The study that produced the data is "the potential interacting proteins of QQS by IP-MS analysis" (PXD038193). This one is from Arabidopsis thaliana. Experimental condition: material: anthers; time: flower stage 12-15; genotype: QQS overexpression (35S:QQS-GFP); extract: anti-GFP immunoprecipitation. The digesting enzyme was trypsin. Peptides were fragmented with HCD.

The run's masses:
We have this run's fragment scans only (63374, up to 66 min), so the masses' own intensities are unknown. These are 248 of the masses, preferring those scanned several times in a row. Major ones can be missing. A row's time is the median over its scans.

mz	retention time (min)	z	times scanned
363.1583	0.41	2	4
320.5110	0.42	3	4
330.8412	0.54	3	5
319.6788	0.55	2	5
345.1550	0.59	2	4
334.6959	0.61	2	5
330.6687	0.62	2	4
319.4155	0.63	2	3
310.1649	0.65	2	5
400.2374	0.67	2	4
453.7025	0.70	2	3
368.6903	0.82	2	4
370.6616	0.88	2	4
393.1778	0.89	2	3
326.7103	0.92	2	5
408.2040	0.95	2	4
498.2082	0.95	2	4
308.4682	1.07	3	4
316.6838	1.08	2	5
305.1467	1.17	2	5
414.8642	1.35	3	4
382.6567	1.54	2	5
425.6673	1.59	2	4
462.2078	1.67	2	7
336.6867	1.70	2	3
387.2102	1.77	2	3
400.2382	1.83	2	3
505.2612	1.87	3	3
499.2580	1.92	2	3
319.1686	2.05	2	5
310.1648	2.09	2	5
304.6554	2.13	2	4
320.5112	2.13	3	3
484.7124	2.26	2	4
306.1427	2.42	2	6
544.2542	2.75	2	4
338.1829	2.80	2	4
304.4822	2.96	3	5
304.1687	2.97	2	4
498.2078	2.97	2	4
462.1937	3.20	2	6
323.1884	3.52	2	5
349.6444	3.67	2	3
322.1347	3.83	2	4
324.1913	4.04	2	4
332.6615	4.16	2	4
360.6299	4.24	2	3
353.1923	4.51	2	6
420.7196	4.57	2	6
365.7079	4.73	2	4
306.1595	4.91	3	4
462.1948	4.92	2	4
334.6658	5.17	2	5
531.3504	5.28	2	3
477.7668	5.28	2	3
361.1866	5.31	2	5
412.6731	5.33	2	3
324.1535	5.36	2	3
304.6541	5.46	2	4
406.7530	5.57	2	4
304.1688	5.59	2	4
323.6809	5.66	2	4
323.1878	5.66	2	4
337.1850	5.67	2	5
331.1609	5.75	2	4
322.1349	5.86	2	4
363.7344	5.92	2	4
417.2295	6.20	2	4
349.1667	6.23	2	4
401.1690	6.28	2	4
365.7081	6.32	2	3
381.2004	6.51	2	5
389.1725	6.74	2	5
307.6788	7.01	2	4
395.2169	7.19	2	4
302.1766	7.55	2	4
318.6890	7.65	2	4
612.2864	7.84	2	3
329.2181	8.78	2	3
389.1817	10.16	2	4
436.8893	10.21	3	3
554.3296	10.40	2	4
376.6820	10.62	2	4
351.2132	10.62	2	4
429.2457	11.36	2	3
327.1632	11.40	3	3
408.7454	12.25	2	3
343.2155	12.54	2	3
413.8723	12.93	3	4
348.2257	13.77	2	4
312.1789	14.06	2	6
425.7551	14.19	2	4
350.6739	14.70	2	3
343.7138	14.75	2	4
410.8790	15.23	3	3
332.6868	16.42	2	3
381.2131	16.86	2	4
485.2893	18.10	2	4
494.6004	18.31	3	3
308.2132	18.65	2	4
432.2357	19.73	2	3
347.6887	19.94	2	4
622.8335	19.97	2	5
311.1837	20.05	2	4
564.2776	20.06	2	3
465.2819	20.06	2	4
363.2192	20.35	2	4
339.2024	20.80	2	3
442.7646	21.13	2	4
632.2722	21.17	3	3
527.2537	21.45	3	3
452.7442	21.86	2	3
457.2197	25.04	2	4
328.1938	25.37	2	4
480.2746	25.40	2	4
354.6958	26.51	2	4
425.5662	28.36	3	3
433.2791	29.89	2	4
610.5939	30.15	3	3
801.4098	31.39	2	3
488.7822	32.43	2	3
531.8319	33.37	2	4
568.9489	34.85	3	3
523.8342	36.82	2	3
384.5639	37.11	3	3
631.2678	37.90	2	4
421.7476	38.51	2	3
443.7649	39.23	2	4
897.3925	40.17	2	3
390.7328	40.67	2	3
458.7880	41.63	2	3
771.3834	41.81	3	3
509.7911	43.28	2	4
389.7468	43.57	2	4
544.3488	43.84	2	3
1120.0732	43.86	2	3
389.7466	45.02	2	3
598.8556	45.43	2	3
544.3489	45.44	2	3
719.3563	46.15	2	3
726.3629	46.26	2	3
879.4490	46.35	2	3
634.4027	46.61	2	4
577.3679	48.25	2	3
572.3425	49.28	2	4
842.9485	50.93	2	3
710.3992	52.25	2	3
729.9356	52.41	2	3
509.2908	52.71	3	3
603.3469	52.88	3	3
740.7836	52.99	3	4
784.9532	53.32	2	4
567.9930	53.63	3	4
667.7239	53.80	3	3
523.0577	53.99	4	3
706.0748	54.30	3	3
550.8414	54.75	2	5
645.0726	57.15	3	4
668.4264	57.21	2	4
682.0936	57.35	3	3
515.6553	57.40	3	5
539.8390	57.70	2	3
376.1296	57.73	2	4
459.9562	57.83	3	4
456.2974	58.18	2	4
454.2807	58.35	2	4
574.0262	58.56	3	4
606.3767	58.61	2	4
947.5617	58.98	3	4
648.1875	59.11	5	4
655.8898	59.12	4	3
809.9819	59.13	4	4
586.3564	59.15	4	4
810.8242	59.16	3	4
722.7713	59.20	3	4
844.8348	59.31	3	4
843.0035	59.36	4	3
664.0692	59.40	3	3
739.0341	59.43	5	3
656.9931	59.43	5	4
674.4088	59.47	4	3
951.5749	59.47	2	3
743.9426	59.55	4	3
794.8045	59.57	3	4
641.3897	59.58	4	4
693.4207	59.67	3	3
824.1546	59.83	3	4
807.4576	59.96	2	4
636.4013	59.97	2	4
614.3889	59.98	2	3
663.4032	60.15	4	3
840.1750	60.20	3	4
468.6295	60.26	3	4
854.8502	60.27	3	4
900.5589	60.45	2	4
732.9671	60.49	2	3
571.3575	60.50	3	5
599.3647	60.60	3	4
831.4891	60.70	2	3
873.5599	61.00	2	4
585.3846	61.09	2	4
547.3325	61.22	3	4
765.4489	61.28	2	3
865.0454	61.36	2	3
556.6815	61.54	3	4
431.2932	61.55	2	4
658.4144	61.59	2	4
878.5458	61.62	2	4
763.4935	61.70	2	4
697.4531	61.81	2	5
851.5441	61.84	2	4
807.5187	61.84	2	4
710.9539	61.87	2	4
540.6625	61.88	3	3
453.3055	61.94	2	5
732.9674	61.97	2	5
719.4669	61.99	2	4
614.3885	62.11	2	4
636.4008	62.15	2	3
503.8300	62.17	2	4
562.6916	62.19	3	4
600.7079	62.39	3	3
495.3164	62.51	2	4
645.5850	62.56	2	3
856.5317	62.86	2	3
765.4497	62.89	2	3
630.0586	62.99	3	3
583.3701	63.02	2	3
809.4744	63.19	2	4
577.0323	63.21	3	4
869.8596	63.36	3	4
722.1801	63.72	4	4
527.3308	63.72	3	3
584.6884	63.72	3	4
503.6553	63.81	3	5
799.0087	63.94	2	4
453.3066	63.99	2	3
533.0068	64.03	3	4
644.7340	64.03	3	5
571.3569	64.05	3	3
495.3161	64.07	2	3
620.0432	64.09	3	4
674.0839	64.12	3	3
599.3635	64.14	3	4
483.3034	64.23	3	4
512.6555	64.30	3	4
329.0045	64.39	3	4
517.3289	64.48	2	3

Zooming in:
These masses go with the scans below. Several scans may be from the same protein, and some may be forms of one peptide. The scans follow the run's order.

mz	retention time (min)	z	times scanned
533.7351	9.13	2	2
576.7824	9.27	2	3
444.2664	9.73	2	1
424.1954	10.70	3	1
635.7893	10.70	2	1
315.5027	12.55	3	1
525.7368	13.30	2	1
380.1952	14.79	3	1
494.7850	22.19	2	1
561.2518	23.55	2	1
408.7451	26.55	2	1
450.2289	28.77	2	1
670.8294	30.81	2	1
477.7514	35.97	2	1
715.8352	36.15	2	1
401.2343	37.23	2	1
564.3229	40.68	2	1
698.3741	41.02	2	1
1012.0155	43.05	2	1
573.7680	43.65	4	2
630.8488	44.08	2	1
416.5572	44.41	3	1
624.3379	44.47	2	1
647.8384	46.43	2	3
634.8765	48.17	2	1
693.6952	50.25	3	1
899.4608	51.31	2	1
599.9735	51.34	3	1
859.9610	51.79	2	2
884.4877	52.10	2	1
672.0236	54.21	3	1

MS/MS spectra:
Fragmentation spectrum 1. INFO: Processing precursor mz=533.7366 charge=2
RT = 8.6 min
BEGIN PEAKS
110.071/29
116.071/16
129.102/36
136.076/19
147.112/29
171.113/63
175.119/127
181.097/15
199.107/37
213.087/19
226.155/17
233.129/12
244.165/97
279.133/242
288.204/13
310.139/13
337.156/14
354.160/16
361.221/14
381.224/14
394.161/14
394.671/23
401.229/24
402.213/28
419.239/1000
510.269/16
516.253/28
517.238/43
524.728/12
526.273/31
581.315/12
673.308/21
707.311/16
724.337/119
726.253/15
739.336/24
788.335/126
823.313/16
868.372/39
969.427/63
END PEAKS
Marked peaks: 279.133 y_2, 394.161 y_3, 526.273 b_5, 673.308 b_6, 337.156 b_6^2, 788.335 b_7, 394.671 b_7^2, 724.337 b_7-CH4SO, 524.728 parent-H2O^2, 136.076 imm(Y)
Assignment: RPASNM(+15.99)DPY [very low]
From: Glutamine synthetase, chloroplastic/mitochondrial (GLN2, Q43127) (or a close relative), if the peptide is right

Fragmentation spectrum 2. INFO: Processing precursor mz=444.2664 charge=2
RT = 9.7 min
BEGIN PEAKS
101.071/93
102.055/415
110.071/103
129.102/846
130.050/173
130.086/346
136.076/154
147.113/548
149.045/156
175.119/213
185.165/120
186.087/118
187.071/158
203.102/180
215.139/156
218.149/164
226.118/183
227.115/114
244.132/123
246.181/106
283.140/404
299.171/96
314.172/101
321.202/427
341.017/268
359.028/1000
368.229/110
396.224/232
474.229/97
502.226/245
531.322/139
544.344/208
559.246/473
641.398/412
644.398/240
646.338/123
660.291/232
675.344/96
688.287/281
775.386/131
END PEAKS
Marked peaks: 147.113 y_1, 218.149 y_2, 531.322 y_5, 644.398 y_6, 244.132 b_2, 129.102 y_1-H2O, 130.086 y_1-NH3, 226.118 b_2-H2O, 102.055 imm(E)
Assignment: DKIEAIAK [high]
From: Formate--tetrahydrofolate ligase (THFS, Q9SPK5)
Probable second peptide in the scan: SREEGEPGQIVK (3+, m/z 443.56): 246.181 y_2, 502.226 b_4, 544.344 y_5, 559.246 b_5, 641.398 y_6, 688.287 b_6

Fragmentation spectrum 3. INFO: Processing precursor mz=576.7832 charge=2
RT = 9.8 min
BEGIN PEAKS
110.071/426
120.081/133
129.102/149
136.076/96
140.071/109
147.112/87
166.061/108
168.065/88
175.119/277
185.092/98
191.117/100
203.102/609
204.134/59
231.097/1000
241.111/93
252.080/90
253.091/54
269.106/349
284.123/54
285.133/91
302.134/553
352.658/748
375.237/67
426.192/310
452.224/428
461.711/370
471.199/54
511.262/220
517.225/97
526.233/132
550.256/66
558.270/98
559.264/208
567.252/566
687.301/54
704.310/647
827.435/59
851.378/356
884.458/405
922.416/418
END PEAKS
Marked peaks: 175.119 y_1, 827.435 y_9, 884.458 y_10, 511.262 y_11^2, 269.106 b_2, 241.111 a_2, 110.071 imm(H)
Assignment: MHGGGPDVVAGR [high]
From: Formate--tetrahydrofolate ligase (THFS, Q9SPK5)

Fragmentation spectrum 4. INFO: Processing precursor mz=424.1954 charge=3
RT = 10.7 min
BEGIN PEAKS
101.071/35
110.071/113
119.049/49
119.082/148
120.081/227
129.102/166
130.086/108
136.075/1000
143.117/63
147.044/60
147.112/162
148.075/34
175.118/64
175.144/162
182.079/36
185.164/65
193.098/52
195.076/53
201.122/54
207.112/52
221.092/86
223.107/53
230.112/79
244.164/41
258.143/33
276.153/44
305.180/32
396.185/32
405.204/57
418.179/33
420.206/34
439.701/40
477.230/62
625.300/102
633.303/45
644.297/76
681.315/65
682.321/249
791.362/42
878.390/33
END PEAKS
Marked peaks: 147.112 y_1, 305.180 y_3, 420.206 y_4, 644.297 y_6, 791.362 y_7, 396.185 y_7^2, 878.390 y_8, 439.701 y_8^2, 230.112 b_2, 129.102 y_1-H2O, 130.086 y_1-NH3, 101.071 imm(Q), 110.071 imm(H), 120.081 imm(F), 136.075 imm(Y)
Assignment: TQYSFSHDASK [very high]
From: Formate--tetrahydrofolate ligase (THFS, Q9SPK5)

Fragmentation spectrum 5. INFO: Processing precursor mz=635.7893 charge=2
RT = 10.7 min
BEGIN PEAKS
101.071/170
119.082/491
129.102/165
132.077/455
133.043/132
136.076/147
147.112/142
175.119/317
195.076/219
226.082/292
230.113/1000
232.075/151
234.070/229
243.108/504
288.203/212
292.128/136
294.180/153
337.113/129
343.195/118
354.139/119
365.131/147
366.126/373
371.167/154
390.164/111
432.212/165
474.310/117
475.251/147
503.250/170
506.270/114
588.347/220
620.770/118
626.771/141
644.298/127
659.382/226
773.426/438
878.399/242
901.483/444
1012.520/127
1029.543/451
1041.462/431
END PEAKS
Same neutral mass as scan 4, in a different charge state and at about the same time. Recurring here: that scan's b_2, y_1, y_6 and y_8.
Marked peaks: 147.112 y_1, 644.298 y_6, 878.399 y_8, 1041.462 y_9, 230.113 b_2, 129.102 y_1-H2O, 101.071 imm(Q), 136.076 imm(Y)
Assignment: TQYSFSHDASK [high]
From: Formate--tetrahydrofolate ligase (THFS, Q9SPK5)

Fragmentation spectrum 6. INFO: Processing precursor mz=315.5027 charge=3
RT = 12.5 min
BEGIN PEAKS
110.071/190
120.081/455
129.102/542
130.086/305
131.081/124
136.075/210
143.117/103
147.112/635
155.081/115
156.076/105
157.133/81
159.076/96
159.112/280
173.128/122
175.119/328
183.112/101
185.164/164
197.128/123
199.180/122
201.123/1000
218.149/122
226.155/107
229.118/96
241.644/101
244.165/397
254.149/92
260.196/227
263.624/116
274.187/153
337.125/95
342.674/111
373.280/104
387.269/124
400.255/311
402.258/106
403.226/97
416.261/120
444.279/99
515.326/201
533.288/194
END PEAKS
Marked peaks: 175.119 y_1, 241.644 y_4^2, 342.674 y_6^2, 110.071 imm(H), 120.081 imm(F)
Assignment: LFSDHVAR [moderate] / LMNGEVGPK [very low]
Another sequence also explains some of the peaks.
From: Exportin-4 (At3g04490, A0A1I9LPW2), if the peptide is right

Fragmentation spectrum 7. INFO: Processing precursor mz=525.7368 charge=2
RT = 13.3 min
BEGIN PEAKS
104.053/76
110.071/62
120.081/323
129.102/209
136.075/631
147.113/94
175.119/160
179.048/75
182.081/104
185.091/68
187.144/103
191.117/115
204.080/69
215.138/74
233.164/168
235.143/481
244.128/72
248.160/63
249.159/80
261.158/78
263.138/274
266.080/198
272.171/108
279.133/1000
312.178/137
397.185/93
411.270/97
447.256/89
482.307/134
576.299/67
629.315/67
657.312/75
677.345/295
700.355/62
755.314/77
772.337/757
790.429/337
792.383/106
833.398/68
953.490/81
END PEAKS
Marked peaks: 182.081 y_1, 279.133 y_2, 657.312 b_6, 772.337 b_7, 755.314 b_7-NH3, 629.315 a_6, 104.053 imm(M), 136.075 imm(Y)
Assignment: RPASNMDPY [low]
From: Glutamine synthetase, chloroplastic/mitochondrial (GLN2, Q43127) (or a close relative), if the peptide is right

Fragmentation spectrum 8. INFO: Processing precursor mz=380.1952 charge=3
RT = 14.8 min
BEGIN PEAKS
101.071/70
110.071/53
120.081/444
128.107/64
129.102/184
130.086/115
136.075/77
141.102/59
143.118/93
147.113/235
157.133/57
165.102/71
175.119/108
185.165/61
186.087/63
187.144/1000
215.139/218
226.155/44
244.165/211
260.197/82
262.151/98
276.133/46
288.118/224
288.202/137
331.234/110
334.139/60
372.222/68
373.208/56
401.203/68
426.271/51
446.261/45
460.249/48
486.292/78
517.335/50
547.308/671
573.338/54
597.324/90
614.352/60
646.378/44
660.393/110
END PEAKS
Marked peaks: none
Assignment: no confident match

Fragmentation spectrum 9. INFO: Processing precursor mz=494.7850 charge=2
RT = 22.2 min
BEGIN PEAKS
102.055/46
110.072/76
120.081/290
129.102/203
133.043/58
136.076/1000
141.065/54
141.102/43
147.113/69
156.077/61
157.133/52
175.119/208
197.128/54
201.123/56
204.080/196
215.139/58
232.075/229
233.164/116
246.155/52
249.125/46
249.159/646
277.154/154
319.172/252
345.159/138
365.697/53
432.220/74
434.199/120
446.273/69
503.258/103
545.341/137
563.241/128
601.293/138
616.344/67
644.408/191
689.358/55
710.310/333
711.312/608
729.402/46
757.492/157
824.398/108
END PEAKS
Marked peaks: 175.119 y_1, 446.273 y_4, 545.341 y_5, 644.408 y_6, 757.492 y_7, 232.075 b_2, 345.159 b_3, 133.043 a_1, 204.080 a_2
Assignment: C(+57.02)AIVVATVR [very high]
From: Formate--tetrahydrofolate ligase (THFS, Q9SPK5)

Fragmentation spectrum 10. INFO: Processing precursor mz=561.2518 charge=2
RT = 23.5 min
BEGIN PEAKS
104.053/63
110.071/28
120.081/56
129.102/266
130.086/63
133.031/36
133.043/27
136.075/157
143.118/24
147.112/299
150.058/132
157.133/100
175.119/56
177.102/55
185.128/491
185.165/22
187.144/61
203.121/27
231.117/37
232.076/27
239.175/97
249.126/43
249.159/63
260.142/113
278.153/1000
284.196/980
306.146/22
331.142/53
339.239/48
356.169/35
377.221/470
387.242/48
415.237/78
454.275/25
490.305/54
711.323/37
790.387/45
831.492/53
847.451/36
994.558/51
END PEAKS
Marked peaks: 150.058 y_1, 249.126 y_2, 185.128 b_2, 231.117 y_2-H2O, 157.133 a_2, 104.053 imm(M), 133.043 imm(C(cam))
Assignment: IAEEAGAC(+57.02)AVM [low]
From: Pyridoxal 5'-phosphate synthase subunit PDX1.1 (PDX11, O80448) (or a close relative), if the peptide is right

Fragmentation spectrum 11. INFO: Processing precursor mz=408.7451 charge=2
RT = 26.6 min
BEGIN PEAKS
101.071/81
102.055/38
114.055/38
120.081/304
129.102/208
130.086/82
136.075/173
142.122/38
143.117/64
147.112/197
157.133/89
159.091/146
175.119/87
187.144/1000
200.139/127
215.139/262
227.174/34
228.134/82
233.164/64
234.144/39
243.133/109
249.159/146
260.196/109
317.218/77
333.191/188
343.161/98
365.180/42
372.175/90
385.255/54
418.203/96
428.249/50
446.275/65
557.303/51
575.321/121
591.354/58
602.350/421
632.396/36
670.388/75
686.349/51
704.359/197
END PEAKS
Marked peaks: 147.112 y_1, 260.196 y_2, 317.218 y_3, 602.350 y_6, 215.139 b_2, 129.102 y_1-H2O, 130.086 y_1-NH3, 187.144 a_2, 343.161 int GLDG
Assignment: TIGLDGLK [very high]
From: Thiamine biosynthetic bifunctional enzyme TH1, chloroplastic (TH1, Q5M731)

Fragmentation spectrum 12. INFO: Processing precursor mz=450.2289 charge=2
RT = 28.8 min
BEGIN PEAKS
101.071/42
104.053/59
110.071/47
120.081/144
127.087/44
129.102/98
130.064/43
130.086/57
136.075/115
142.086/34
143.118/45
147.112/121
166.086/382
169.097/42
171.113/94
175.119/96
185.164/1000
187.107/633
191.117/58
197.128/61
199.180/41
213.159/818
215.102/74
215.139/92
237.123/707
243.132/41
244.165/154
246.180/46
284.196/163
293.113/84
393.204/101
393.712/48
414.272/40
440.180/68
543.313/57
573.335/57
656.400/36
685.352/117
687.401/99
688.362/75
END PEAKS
Marked peaks: 147.112 y_1, 246.180 y_2, 685.352 y_5, 215.102 b_2, 129.102 y_1-H2O, 130.086 y_1-NH3, 187.107 a_2, 440.180 int YEF, 120.081 imm(F), 136.075 imm(Y)
Assignment: DVYEFVK [moderate]
From: Choline-phosphate cytidylyltransferase 1 (CCT1, Q9ZV56) (or a close relative), if the peptide is right

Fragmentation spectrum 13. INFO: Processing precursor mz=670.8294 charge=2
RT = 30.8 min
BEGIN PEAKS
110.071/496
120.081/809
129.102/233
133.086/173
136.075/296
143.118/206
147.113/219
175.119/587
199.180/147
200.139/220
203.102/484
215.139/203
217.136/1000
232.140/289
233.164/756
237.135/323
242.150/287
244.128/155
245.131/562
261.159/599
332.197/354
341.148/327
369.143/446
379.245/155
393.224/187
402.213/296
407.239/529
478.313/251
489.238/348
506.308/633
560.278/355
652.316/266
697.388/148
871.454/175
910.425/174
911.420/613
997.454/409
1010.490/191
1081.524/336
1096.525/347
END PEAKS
Marked peaks: 175.119 y_1, 910.425 y_8, 997.454 y_9, 1096.525 y_10, 245.131 b_2, 217.136 a_2, 244.128 int VSG, 120.081 imm(F)
Assignment: MIVSGSFDETVR [high]
From: non-specific serine/threonine protein kinase (AT9943_LOCUS13169, A0A7G2EWH7)

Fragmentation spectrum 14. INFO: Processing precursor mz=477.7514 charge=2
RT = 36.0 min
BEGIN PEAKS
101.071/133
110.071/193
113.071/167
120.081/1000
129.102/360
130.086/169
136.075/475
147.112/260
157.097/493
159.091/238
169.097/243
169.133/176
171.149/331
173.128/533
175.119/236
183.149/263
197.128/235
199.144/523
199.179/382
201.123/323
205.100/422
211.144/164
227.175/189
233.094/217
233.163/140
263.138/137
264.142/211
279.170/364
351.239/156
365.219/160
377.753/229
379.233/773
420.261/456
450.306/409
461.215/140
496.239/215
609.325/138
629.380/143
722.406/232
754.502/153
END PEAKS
Marked peaks: 147.112 y_1, 496.239 y_4, 609.325 y_5, 722.406 y_6, 233.094 b_2, 129.102 y_1-H2O, 130.086 y_1-NH3, 205.100 a_2, 120.081 imm(F)
Assignment: TMLISFDK [very high]
From: Protein MAIN-LIKE 2 (At2g04865, F4IFD0)

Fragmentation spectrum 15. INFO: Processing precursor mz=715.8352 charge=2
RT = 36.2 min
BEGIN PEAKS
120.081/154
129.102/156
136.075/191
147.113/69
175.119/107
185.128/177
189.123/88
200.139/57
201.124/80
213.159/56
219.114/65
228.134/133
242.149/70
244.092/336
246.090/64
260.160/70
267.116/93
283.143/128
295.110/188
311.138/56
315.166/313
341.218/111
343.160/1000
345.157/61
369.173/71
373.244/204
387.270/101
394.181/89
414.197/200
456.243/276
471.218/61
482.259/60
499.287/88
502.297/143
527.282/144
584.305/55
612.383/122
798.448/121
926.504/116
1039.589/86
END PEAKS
Marked peaks: 147.113 y_1, 311.138 b_2, 129.102 y_1-H2O, 283.143 a_2, 120.081 imm(F), 136.075 imm(Y)
Assignment: FYEIDIDTETGK [low] / KALEDYGC(+57.02)FEAK [very low]
Another sequence also explains some of the peaks.
From: Formate--tetrahydrofolate ligase (THFS, Q9SPK5), if the peptide is right

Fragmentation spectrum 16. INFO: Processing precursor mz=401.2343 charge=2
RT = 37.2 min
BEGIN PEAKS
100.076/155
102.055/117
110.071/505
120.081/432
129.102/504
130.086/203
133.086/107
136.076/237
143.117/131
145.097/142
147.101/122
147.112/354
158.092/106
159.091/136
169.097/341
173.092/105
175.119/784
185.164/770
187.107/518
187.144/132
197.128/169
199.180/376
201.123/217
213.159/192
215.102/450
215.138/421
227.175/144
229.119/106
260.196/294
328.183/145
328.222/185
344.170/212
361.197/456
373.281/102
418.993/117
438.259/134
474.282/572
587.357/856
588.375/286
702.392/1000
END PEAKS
Marked peaks: 175.119 y_1, 474.282 y_4, 587.357 y_5, 702.392 y_6, 215.102 b_2, 328.183 b_3, 158.092 y_1-NH3, 187.107 a_2
Assignment: VDLNKGR [high]
From: Diguanylate cyclase (AXX17_ATUG04490, A0A178U630)

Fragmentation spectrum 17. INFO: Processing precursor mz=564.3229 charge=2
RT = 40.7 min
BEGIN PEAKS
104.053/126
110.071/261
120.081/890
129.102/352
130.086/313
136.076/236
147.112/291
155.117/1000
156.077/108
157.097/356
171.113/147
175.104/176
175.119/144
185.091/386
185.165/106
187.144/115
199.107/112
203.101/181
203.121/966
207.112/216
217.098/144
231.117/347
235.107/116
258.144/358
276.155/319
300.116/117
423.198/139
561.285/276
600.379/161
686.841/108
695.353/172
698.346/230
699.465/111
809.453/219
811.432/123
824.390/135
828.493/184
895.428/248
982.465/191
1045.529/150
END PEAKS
Marked peaks: 175.119 y_1, 600.379 y_5, 699.465 y_6, 828.493 y_7
Assignment: ADIEVLQAIR [high]
From: Dipeptide epimerase (Q9LJQ4)
Probable second peptide in the scan: VMSPTESFIHGLDEK (3+, m/z 563.94): 147.112 y_1, 231.117 b_2, 276.155 y_2, 561.285 y_5, 698.346 y_6, 811.432 y_7, 1045.529 y_9

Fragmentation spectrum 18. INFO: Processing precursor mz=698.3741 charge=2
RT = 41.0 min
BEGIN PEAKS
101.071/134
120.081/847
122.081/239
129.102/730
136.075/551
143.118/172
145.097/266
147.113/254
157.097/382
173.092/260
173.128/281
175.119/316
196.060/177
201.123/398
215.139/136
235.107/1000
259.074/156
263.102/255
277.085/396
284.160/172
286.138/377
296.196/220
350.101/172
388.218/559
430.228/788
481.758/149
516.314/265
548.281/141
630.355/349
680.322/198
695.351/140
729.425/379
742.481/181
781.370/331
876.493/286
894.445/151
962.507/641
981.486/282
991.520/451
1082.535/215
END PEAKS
Marked peaks: 147.113 y_1, 430.228 y_4, 680.322 y_6, 781.370 y_7, 981.486 y_9, 1082.535 y_10, 201.123 b_2, 129.102 y_1-H2O, 296.196 b_3-H2O, 173.128 a_2, 136.075 imm(Y)
Assignment: ISLTSLTSYPGEK [very high]
From: Exportin-4 (At3g04490, A0A1I9LPW2)
Probable second peptide in the scan: TASM(+15.99)DFVNELVR (2+, m/z 699.34): 173.092 b_2, 175.119 y_1, 516.314 y_4, 630.355 y_5, 729.425 y_6, 876.493 y_7, 991.520 y_8

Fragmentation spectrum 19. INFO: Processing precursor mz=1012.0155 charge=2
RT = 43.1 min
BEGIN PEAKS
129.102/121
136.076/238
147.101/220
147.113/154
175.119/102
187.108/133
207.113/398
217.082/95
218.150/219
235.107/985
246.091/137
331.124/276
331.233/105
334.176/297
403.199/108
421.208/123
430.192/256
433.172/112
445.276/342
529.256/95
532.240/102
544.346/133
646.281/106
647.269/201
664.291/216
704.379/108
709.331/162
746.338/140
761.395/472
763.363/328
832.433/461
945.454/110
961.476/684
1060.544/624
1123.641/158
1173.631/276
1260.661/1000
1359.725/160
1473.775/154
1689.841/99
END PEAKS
Marked peaks: 147.113 y_1, 218.150 y_2, 331.233 y_3, 445.276 y_4, 544.346 y_5, 704.379 y_6, 761.395 y_7, 832.433 y_8, 961.476 y_9, 1060.544 y_10, 1173.631 y_11, 1260.661 y_12, 1359.725 y_13, 1473.775 y_14, 1689.841 y_16, 235.107 b_2, 334.176 b_3, 421.208 b_4, 664.291 b_6, 763.363 b_7, 129.102 y_1-H2O, 403.199 b_4-H2O, 532.240 b_5-H2O, 646.281 b_6-H2O, 647.269 b_6-NH3, 746.338 b_7-NH3, 207.113 a_2, 187.108 int VS, 217.082 int SE, 331.124 int SEN, 430.192 int VSEN, 136.076 imm(Y)
Assignment: AYVSENVSLVEAGC(+57.02)VNLAK [very high]
From: Formate--tetrahydrofolate ligase (THFS, Q9SPK5)

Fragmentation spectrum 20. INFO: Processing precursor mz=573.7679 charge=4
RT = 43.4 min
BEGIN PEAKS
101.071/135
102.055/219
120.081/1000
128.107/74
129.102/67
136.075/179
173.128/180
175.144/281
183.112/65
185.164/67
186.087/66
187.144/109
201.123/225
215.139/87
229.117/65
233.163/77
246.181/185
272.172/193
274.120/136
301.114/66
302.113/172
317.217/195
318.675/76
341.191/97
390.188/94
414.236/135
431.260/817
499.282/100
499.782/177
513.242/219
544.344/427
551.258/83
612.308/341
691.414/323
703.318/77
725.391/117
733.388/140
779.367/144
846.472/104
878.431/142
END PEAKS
Marked peaks: none
Assignment: unidentified

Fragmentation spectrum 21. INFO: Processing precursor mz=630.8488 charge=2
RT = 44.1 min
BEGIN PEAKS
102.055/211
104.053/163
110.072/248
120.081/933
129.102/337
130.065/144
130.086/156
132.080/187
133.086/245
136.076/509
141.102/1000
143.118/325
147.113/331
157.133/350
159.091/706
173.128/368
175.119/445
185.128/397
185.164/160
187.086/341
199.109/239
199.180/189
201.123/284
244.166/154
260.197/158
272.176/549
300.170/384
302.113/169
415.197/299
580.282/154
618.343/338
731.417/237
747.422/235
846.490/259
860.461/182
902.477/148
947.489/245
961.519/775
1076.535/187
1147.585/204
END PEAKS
Marked peaks: 147.113 y_1, 260.197 y_2, 747.422 y_7, 846.490 y_8, 961.519 y_9, 300.170 b_2, 415.197 b_3, 129.102 y_1-H2O, 130.086 y_1-NH3, 272.176 a_2, 102.055 imm(E), 159.091 imm(W)
Assignment: LWDVETGSLIK [very high]
From: non-specific serine/threonine protein kinase (AT9943_LOCUS13169, A0A7G2EWH7)
Probable second peptide in the scan: LAESELGSLWR (2+, m/z 630.83): 175.119 y_1, 185.128 b_2, 731.417 y_6, 860.461 y_7, 947.489 y_8, 1076.535 y_9

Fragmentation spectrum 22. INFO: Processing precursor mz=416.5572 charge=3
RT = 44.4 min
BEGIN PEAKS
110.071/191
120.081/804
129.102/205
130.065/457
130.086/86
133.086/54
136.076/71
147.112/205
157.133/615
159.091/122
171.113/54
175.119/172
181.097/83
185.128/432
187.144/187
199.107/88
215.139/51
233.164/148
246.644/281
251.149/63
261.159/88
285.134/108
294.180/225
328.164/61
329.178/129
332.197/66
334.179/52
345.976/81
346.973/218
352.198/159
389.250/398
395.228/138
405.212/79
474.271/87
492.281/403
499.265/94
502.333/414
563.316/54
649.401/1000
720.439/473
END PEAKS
Marked peaks: 147.112 y_1, 294.180 y_2, 395.228 y_3, 492.281 y_4, 246.644 y_4^2, 563.316 y_5, 215.139 b_2, 352.198 b_3, 499.265 b_4, 129.102 y_1-H2O, 130.086 y_1-NH3, 474.271 y_4-H2O, 187.144 a_2, 110.071 imm(H), 120.081 imm(F), 159.091 imm(W)
Assignment: TIHFWAPTFK [very high]
From: Mitochondrial pyruvate carrier 4 (MPC4, O49636) (or a close relative)

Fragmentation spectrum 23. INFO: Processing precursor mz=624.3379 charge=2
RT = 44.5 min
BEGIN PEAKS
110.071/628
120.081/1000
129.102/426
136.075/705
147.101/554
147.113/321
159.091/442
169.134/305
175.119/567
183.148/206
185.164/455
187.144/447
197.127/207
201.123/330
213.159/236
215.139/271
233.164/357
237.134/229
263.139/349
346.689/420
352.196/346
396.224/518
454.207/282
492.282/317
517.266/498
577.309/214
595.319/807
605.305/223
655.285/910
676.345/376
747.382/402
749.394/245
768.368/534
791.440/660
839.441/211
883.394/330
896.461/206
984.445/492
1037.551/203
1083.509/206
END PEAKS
The same neutral mass as scan 22, in a different charge state and at about the same time. The peaks in common include that scan's b_2, b_3, y_1 and y_4.
Marked peaks: 147.113 y_1, 492.282 y_4, 749.394 y_6, 896.461 y_7, 517.266 y_8^2, 215.139 b_2, 352.196 b_3, 129.102 y_1-H2O, 197.127 b_2-H2O, 187.144 a_2, 110.071 imm(H), 120.081 imm(F), 159.091 imm(W)
Assignment: TIHFWAPTFK [high]
From: Mitochondrial pyruvate carrier 4 (MPC4, O49636) (or a close relative)
Probable second peptide in the scan: VHTSVAPVVTDLGEMYR (3+, m/z 625.32): 175.119 y_1, 237.134 b_2, 595.319 b_6, 655.285 y_5, 768.368 y_6, 791.440 b_8, 883.394 y_7, 984.445 y_8, 1083.509 y_9

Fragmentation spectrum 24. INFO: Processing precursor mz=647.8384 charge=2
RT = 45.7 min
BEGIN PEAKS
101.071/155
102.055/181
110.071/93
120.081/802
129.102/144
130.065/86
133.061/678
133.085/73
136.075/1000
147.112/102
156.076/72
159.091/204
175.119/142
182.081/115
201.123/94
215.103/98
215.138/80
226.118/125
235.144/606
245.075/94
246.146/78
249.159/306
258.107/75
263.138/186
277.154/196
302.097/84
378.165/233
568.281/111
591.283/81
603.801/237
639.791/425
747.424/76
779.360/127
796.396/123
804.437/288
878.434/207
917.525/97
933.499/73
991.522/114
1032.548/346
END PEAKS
Marked peaks: 175.119 y_1, 747.424 y_6, 804.437 y_7, 917.525 y_8, 1032.548 y_9, 263.138 b_2, 378.165 b_3, 235.144 a_2, 136.075 imm(Y)
Assignment: YVDLGC(+57.02)ILVSR [low] / YVDLGC(+57.02)IIVSR [low]
Leucine and isoleucine cannot be told apart here.
From: Endoglucanase 21 (KOR3, Q9STW8) (or a close relative)

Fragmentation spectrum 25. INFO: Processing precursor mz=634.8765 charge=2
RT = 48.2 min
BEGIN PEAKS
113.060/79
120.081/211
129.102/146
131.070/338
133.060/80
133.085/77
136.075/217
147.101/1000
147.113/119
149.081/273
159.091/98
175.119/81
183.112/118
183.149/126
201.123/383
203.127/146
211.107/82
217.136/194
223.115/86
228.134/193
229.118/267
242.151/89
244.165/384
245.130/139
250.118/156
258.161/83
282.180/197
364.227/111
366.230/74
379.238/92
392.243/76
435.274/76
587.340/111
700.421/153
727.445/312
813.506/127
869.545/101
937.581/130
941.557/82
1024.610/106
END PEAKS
Marked peaks: 147.113 y_1, 244.165 y_2, 587.340 y_5, 700.421 y_6, 813.506 y_7, 941.557 y_8, 229.118 b_2, 129.102 y_1-H2O, 211.107 b_2-H2O, 201.123 a_2
Assignment: EVVQILTEIPK [very high]
From: non-specific serine/threonine protein kinase (AT9943_LOCUS13169, A0A7G2EWH7) (or a close relative)

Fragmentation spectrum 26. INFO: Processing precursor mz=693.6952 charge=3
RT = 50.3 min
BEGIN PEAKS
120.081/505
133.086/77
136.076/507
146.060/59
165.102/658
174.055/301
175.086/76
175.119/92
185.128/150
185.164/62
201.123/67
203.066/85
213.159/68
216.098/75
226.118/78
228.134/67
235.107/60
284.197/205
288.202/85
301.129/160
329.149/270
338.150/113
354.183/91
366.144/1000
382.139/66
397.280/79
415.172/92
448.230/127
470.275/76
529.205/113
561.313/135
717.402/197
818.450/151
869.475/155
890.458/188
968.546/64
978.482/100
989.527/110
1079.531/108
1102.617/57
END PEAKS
Marked peaks: 175.119 y_1, 448.230 y_3, 561.313 y_4, 717.402 y_6, 818.450 y_7, 978.482 y_8, 1079.531 y_9, 201.123 b_2, 136.076 imm(Y)
Assignment: LSYPQQIAVTC(+57.02)TGVIWSR [high]
From: Mitochondrial pyruvate carrier 4 (MPC4, O49636)
Probable second peptide in the scan: IAVLVGTITDDLR (2+, m/z 693.41): 185.128 b_2, 284.197 b_3, 288.202 y_2, 397.280 b_4, 890.458 y_8, 989.527 y_9

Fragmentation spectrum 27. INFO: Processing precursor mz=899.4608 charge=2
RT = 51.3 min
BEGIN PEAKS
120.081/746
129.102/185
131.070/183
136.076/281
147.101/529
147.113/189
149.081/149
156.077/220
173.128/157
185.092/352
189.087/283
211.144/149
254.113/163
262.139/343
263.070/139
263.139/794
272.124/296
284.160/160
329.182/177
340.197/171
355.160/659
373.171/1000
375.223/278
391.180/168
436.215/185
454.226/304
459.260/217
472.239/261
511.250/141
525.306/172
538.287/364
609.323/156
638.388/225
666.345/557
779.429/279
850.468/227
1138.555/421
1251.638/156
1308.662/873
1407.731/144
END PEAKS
Marked peaks: 147.113 y_1, 262.139 y_2, 375.223 y_3, 538.287 y_4, 609.323 y_5, 666.345 y_6, 779.429 y_7, 850.468 y_8, 1138.555 y_10, 1251.638 y_11, 1308.662 y_12, 1407.731 y_13, 189.087 b_2, 391.180 b_4, 129.102 y_1-H2O, 272.124 b_3-H2O, 373.171 b_4-H2O, 472.239 b_5-H2O, 136.076 imm(Y)
Assignment: STTTVGLC(+57.02)QALGAYLDK [very high]
From: Formate--tetrahydrofolate ligase (THFS, Q9SPK5)

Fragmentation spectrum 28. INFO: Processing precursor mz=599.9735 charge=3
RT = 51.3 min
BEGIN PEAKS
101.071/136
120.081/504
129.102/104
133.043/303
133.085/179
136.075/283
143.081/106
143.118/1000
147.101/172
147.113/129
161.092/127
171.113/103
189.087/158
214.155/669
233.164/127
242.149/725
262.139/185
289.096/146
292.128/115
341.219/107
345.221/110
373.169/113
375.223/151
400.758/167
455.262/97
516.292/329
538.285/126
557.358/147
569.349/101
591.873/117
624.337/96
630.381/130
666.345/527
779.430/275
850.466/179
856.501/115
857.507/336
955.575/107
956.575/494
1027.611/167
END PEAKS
Same neutral mass as scan 27, in a different charge state and at about the same time. Shared peaks include that scan's b_2, y_1, y_2, y_3, y_4, y_6, y_7 and y_8.
Marked peaks: 147.113 y_1, 262.139 y_2, 375.223 y_3, 538.285 y_4, 666.345 y_6, 779.430 y_7, 850.466 y_8, 189.087 b_2, 129.102 y_1-H2O, 373.169 b_4-H2O, 161.092 a_2, 242.149 int ALG, 292.128 int GAY, 101.071 imm(Q), 133.043 imm(C(cam)), 136.075 imm(Y)
Assignment: STTTVGLC(+57.02)QALGAYLDK [very high]
From: Formate--tetrahydrofolate ligase (THFS, Q9SPK5)

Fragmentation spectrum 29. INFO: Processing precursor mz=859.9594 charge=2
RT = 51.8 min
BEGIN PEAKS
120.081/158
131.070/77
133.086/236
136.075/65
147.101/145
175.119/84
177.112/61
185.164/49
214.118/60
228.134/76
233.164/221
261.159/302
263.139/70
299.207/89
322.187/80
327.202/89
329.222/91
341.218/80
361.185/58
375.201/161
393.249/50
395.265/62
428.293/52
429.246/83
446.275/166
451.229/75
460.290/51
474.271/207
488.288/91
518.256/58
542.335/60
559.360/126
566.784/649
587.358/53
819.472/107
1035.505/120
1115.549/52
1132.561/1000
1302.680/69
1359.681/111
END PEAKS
Marked peaks: 175.119 y_1, 322.187 y_2, 451.229 y_3, 1035.505 y_9, 518.256 y_9^2, 1132.561 y_10, 566.784 y_10^2, 1359.681 y_13, 261.159 b_2, 474.271 b_5, 587.358 b_6, 233.164 a_2, 446.275 a_5, 559.360 a_6, 214.118 int VGG, 228.134 int GGL, 327.202 int VGGL, 361.185 int FVGG, 120.081 imm(F)
Assignment: IFVGGLPPALTSDEFR [very high]
From: Putative RNA-binding protein (RBGD2, O22791)

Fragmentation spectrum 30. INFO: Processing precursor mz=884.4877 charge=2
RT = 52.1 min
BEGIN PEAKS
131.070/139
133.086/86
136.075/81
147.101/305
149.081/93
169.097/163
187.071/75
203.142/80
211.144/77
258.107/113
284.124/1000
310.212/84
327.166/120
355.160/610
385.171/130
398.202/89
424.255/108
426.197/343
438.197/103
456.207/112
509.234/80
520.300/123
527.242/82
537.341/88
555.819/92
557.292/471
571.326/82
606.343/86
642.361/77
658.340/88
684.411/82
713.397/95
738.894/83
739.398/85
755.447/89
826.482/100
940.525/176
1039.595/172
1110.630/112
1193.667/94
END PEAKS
Marked peaks: 203.142 y_2, 557.292 y_6, 658.340 y_7, 211.144 b_2, 310.212 b_3, 537.341 b_5, 684.411 b_6, 755.447 b_7, 826.482 b_8, 940.525 b_10, 1039.595 b_11, 1110.630 b_12, 1193.667 b_13-H2O, 258.107 int ADA, 284.124 int PAD, 355.160 int PADA, 385.171 int TPAD, 424.255 int PVVQ, 426.197 int PADAA, 571.326 int PVVQF, 642.361 int PVVQFA
Assignment: LPVVQFAAGGVATPADAAL [very high]
From: Pyridoxal 5'-phosphate synthase subunit PDX1.1 (PDX11, O80448) (or a close relative)

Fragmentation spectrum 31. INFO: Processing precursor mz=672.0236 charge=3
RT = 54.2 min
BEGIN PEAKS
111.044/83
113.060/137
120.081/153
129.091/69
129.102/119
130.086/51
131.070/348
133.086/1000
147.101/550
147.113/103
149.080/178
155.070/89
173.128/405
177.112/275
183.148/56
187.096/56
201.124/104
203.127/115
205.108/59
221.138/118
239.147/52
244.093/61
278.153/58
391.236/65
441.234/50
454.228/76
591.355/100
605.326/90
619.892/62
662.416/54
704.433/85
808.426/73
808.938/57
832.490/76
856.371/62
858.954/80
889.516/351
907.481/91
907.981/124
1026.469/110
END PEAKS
Marked peaks: 147.113 y_1, 278.153 y_2, 391.236 y_3, 591.355 y_5, 704.433 y_6, 832.490 y_8, 889.516 y_9, 244.093 b_3, 454.228 b_5, 856.371 b_9, 1026.469 b_11, 129.102 y_1-H2O, 130.086 y_1-NH3
Assignment: AGDPITADDLGVGGALTVLMK [very high]
From: Formate--tetrahydrofolate ligase (THFS, Q9SPK5)

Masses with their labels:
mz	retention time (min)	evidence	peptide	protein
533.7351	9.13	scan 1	RPASNM(+15.99)DPY (only a guess)	GLN2 (or a close relative), if the peptide is right
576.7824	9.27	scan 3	MHGGGPDVVAGR	THFS
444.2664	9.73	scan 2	DKIEAIAK	THFS
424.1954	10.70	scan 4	TQYSFSHDASK	THFS
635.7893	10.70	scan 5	TQYSFSHDASK	THFS
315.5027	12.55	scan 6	LFSDHVAR (uncertain)	Exportin-4 (A0A1I9LPW2), if the peptide is right
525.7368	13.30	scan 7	RPASNMDPY (uncertain)	GLN2 (or a close relative), if the peptide is right
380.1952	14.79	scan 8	no label	-
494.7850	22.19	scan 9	C(+57.02)AIVVATVR	THFS
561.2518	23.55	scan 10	IAEEAGAC(+57.02)AVM (uncertain)	PDX11 (or a close relative), if the peptide is right
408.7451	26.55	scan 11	TIGLDGLK	TH1
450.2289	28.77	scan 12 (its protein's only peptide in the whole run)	DVYEFVK (uncertain)	CCT1 (or a close relative), if the peptide is right (rests on one peptide)
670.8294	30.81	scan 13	MIVSGSFDETVR	non-specific serine/threonine protein kinase (A0A7G2EWH7)
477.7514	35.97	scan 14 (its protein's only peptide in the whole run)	TMLISFDK	At2g04865 (rests on one peptide)
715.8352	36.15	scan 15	FYEIDIDTETGK (only a guess)	THFS, if the peptide is right
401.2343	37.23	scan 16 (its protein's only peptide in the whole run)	VDLNKGR	Diguanylate cyclase (A0A178U630) (rests on one peptide)
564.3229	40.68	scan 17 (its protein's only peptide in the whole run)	ADIEVLQAIR	Dipeptide epimerase (Q9LJQ4) (rests on one peptide)
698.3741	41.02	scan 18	ISLTSLTSYPGEK	Exportin-4 (A0A1I9LPW2)
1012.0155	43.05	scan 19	AYVSENVSLVEAGC(+57.02)VNLAK	THFS
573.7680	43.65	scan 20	no label	-
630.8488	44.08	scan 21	LWDVETGSLIK	non-specific serine/threonine protein kinase (A0A7G2EWH7)
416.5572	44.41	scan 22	TIHFWAPTFK	MPC4 (or a close relative)
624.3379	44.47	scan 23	TIHFWAPTFK	MPC4 (or a close relative)
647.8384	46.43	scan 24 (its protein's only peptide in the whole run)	YVDLGC(+57.02)ILVSR (I or L uncertain)	KOR3 (or a close relative) (rests on one peptide)
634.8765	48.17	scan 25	EVVQILTEIPK	non-specific serine/threonine protein kinase (A0A7G2EWH7) (or a close relative)
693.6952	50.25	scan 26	LSYPQQIAVTC(+57.02)TGVIWSR	MPC4
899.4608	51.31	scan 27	STTTVGLC(+57.02)QALGAYLDK	THFS
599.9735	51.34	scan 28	STTTVGLC(+57.02)QALGAYLDK	THFS
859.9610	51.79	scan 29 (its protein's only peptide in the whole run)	IFVGGLPPALTSDEFR	RBGD2 (rests on one peptide)
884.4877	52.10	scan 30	LPVVQFAAGGVATPADAAL	PDX11 (or a close relative)
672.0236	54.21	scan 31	AGDPITADDLGVGGALTVLMK	THFS

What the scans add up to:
- Scans 2, 3, 4, 5, 9, 19, 27, 28 and 31: 7 peptides of Formate--tetrahydrofolate ligase (THFS, Q9SPK5). These scans cover residues 85-101, 295-315, 393-401, 405-416, 421-439, 524-531 and 566-576 of its 634 residues. Scan 15 may belong here too.
- Scans 13, 21 and 25: 3 peptides of non-specific serine/threonine protein kinase (AT9943_LOCUS13169, A0A7G2EWH7). These scans cover residues 97-107, 127-138 and 525-535 of its 571 residues. 1 of the peptides could also come from a close relative.
- Scans 22, 23 and 26: 2 peptides of Mitochondrial pyruvate carrier 4 (MPC4, O49636). These scans cover residues 18-27 and 45-62 of its 108 residues. 1 of the peptides could also come from a close relative.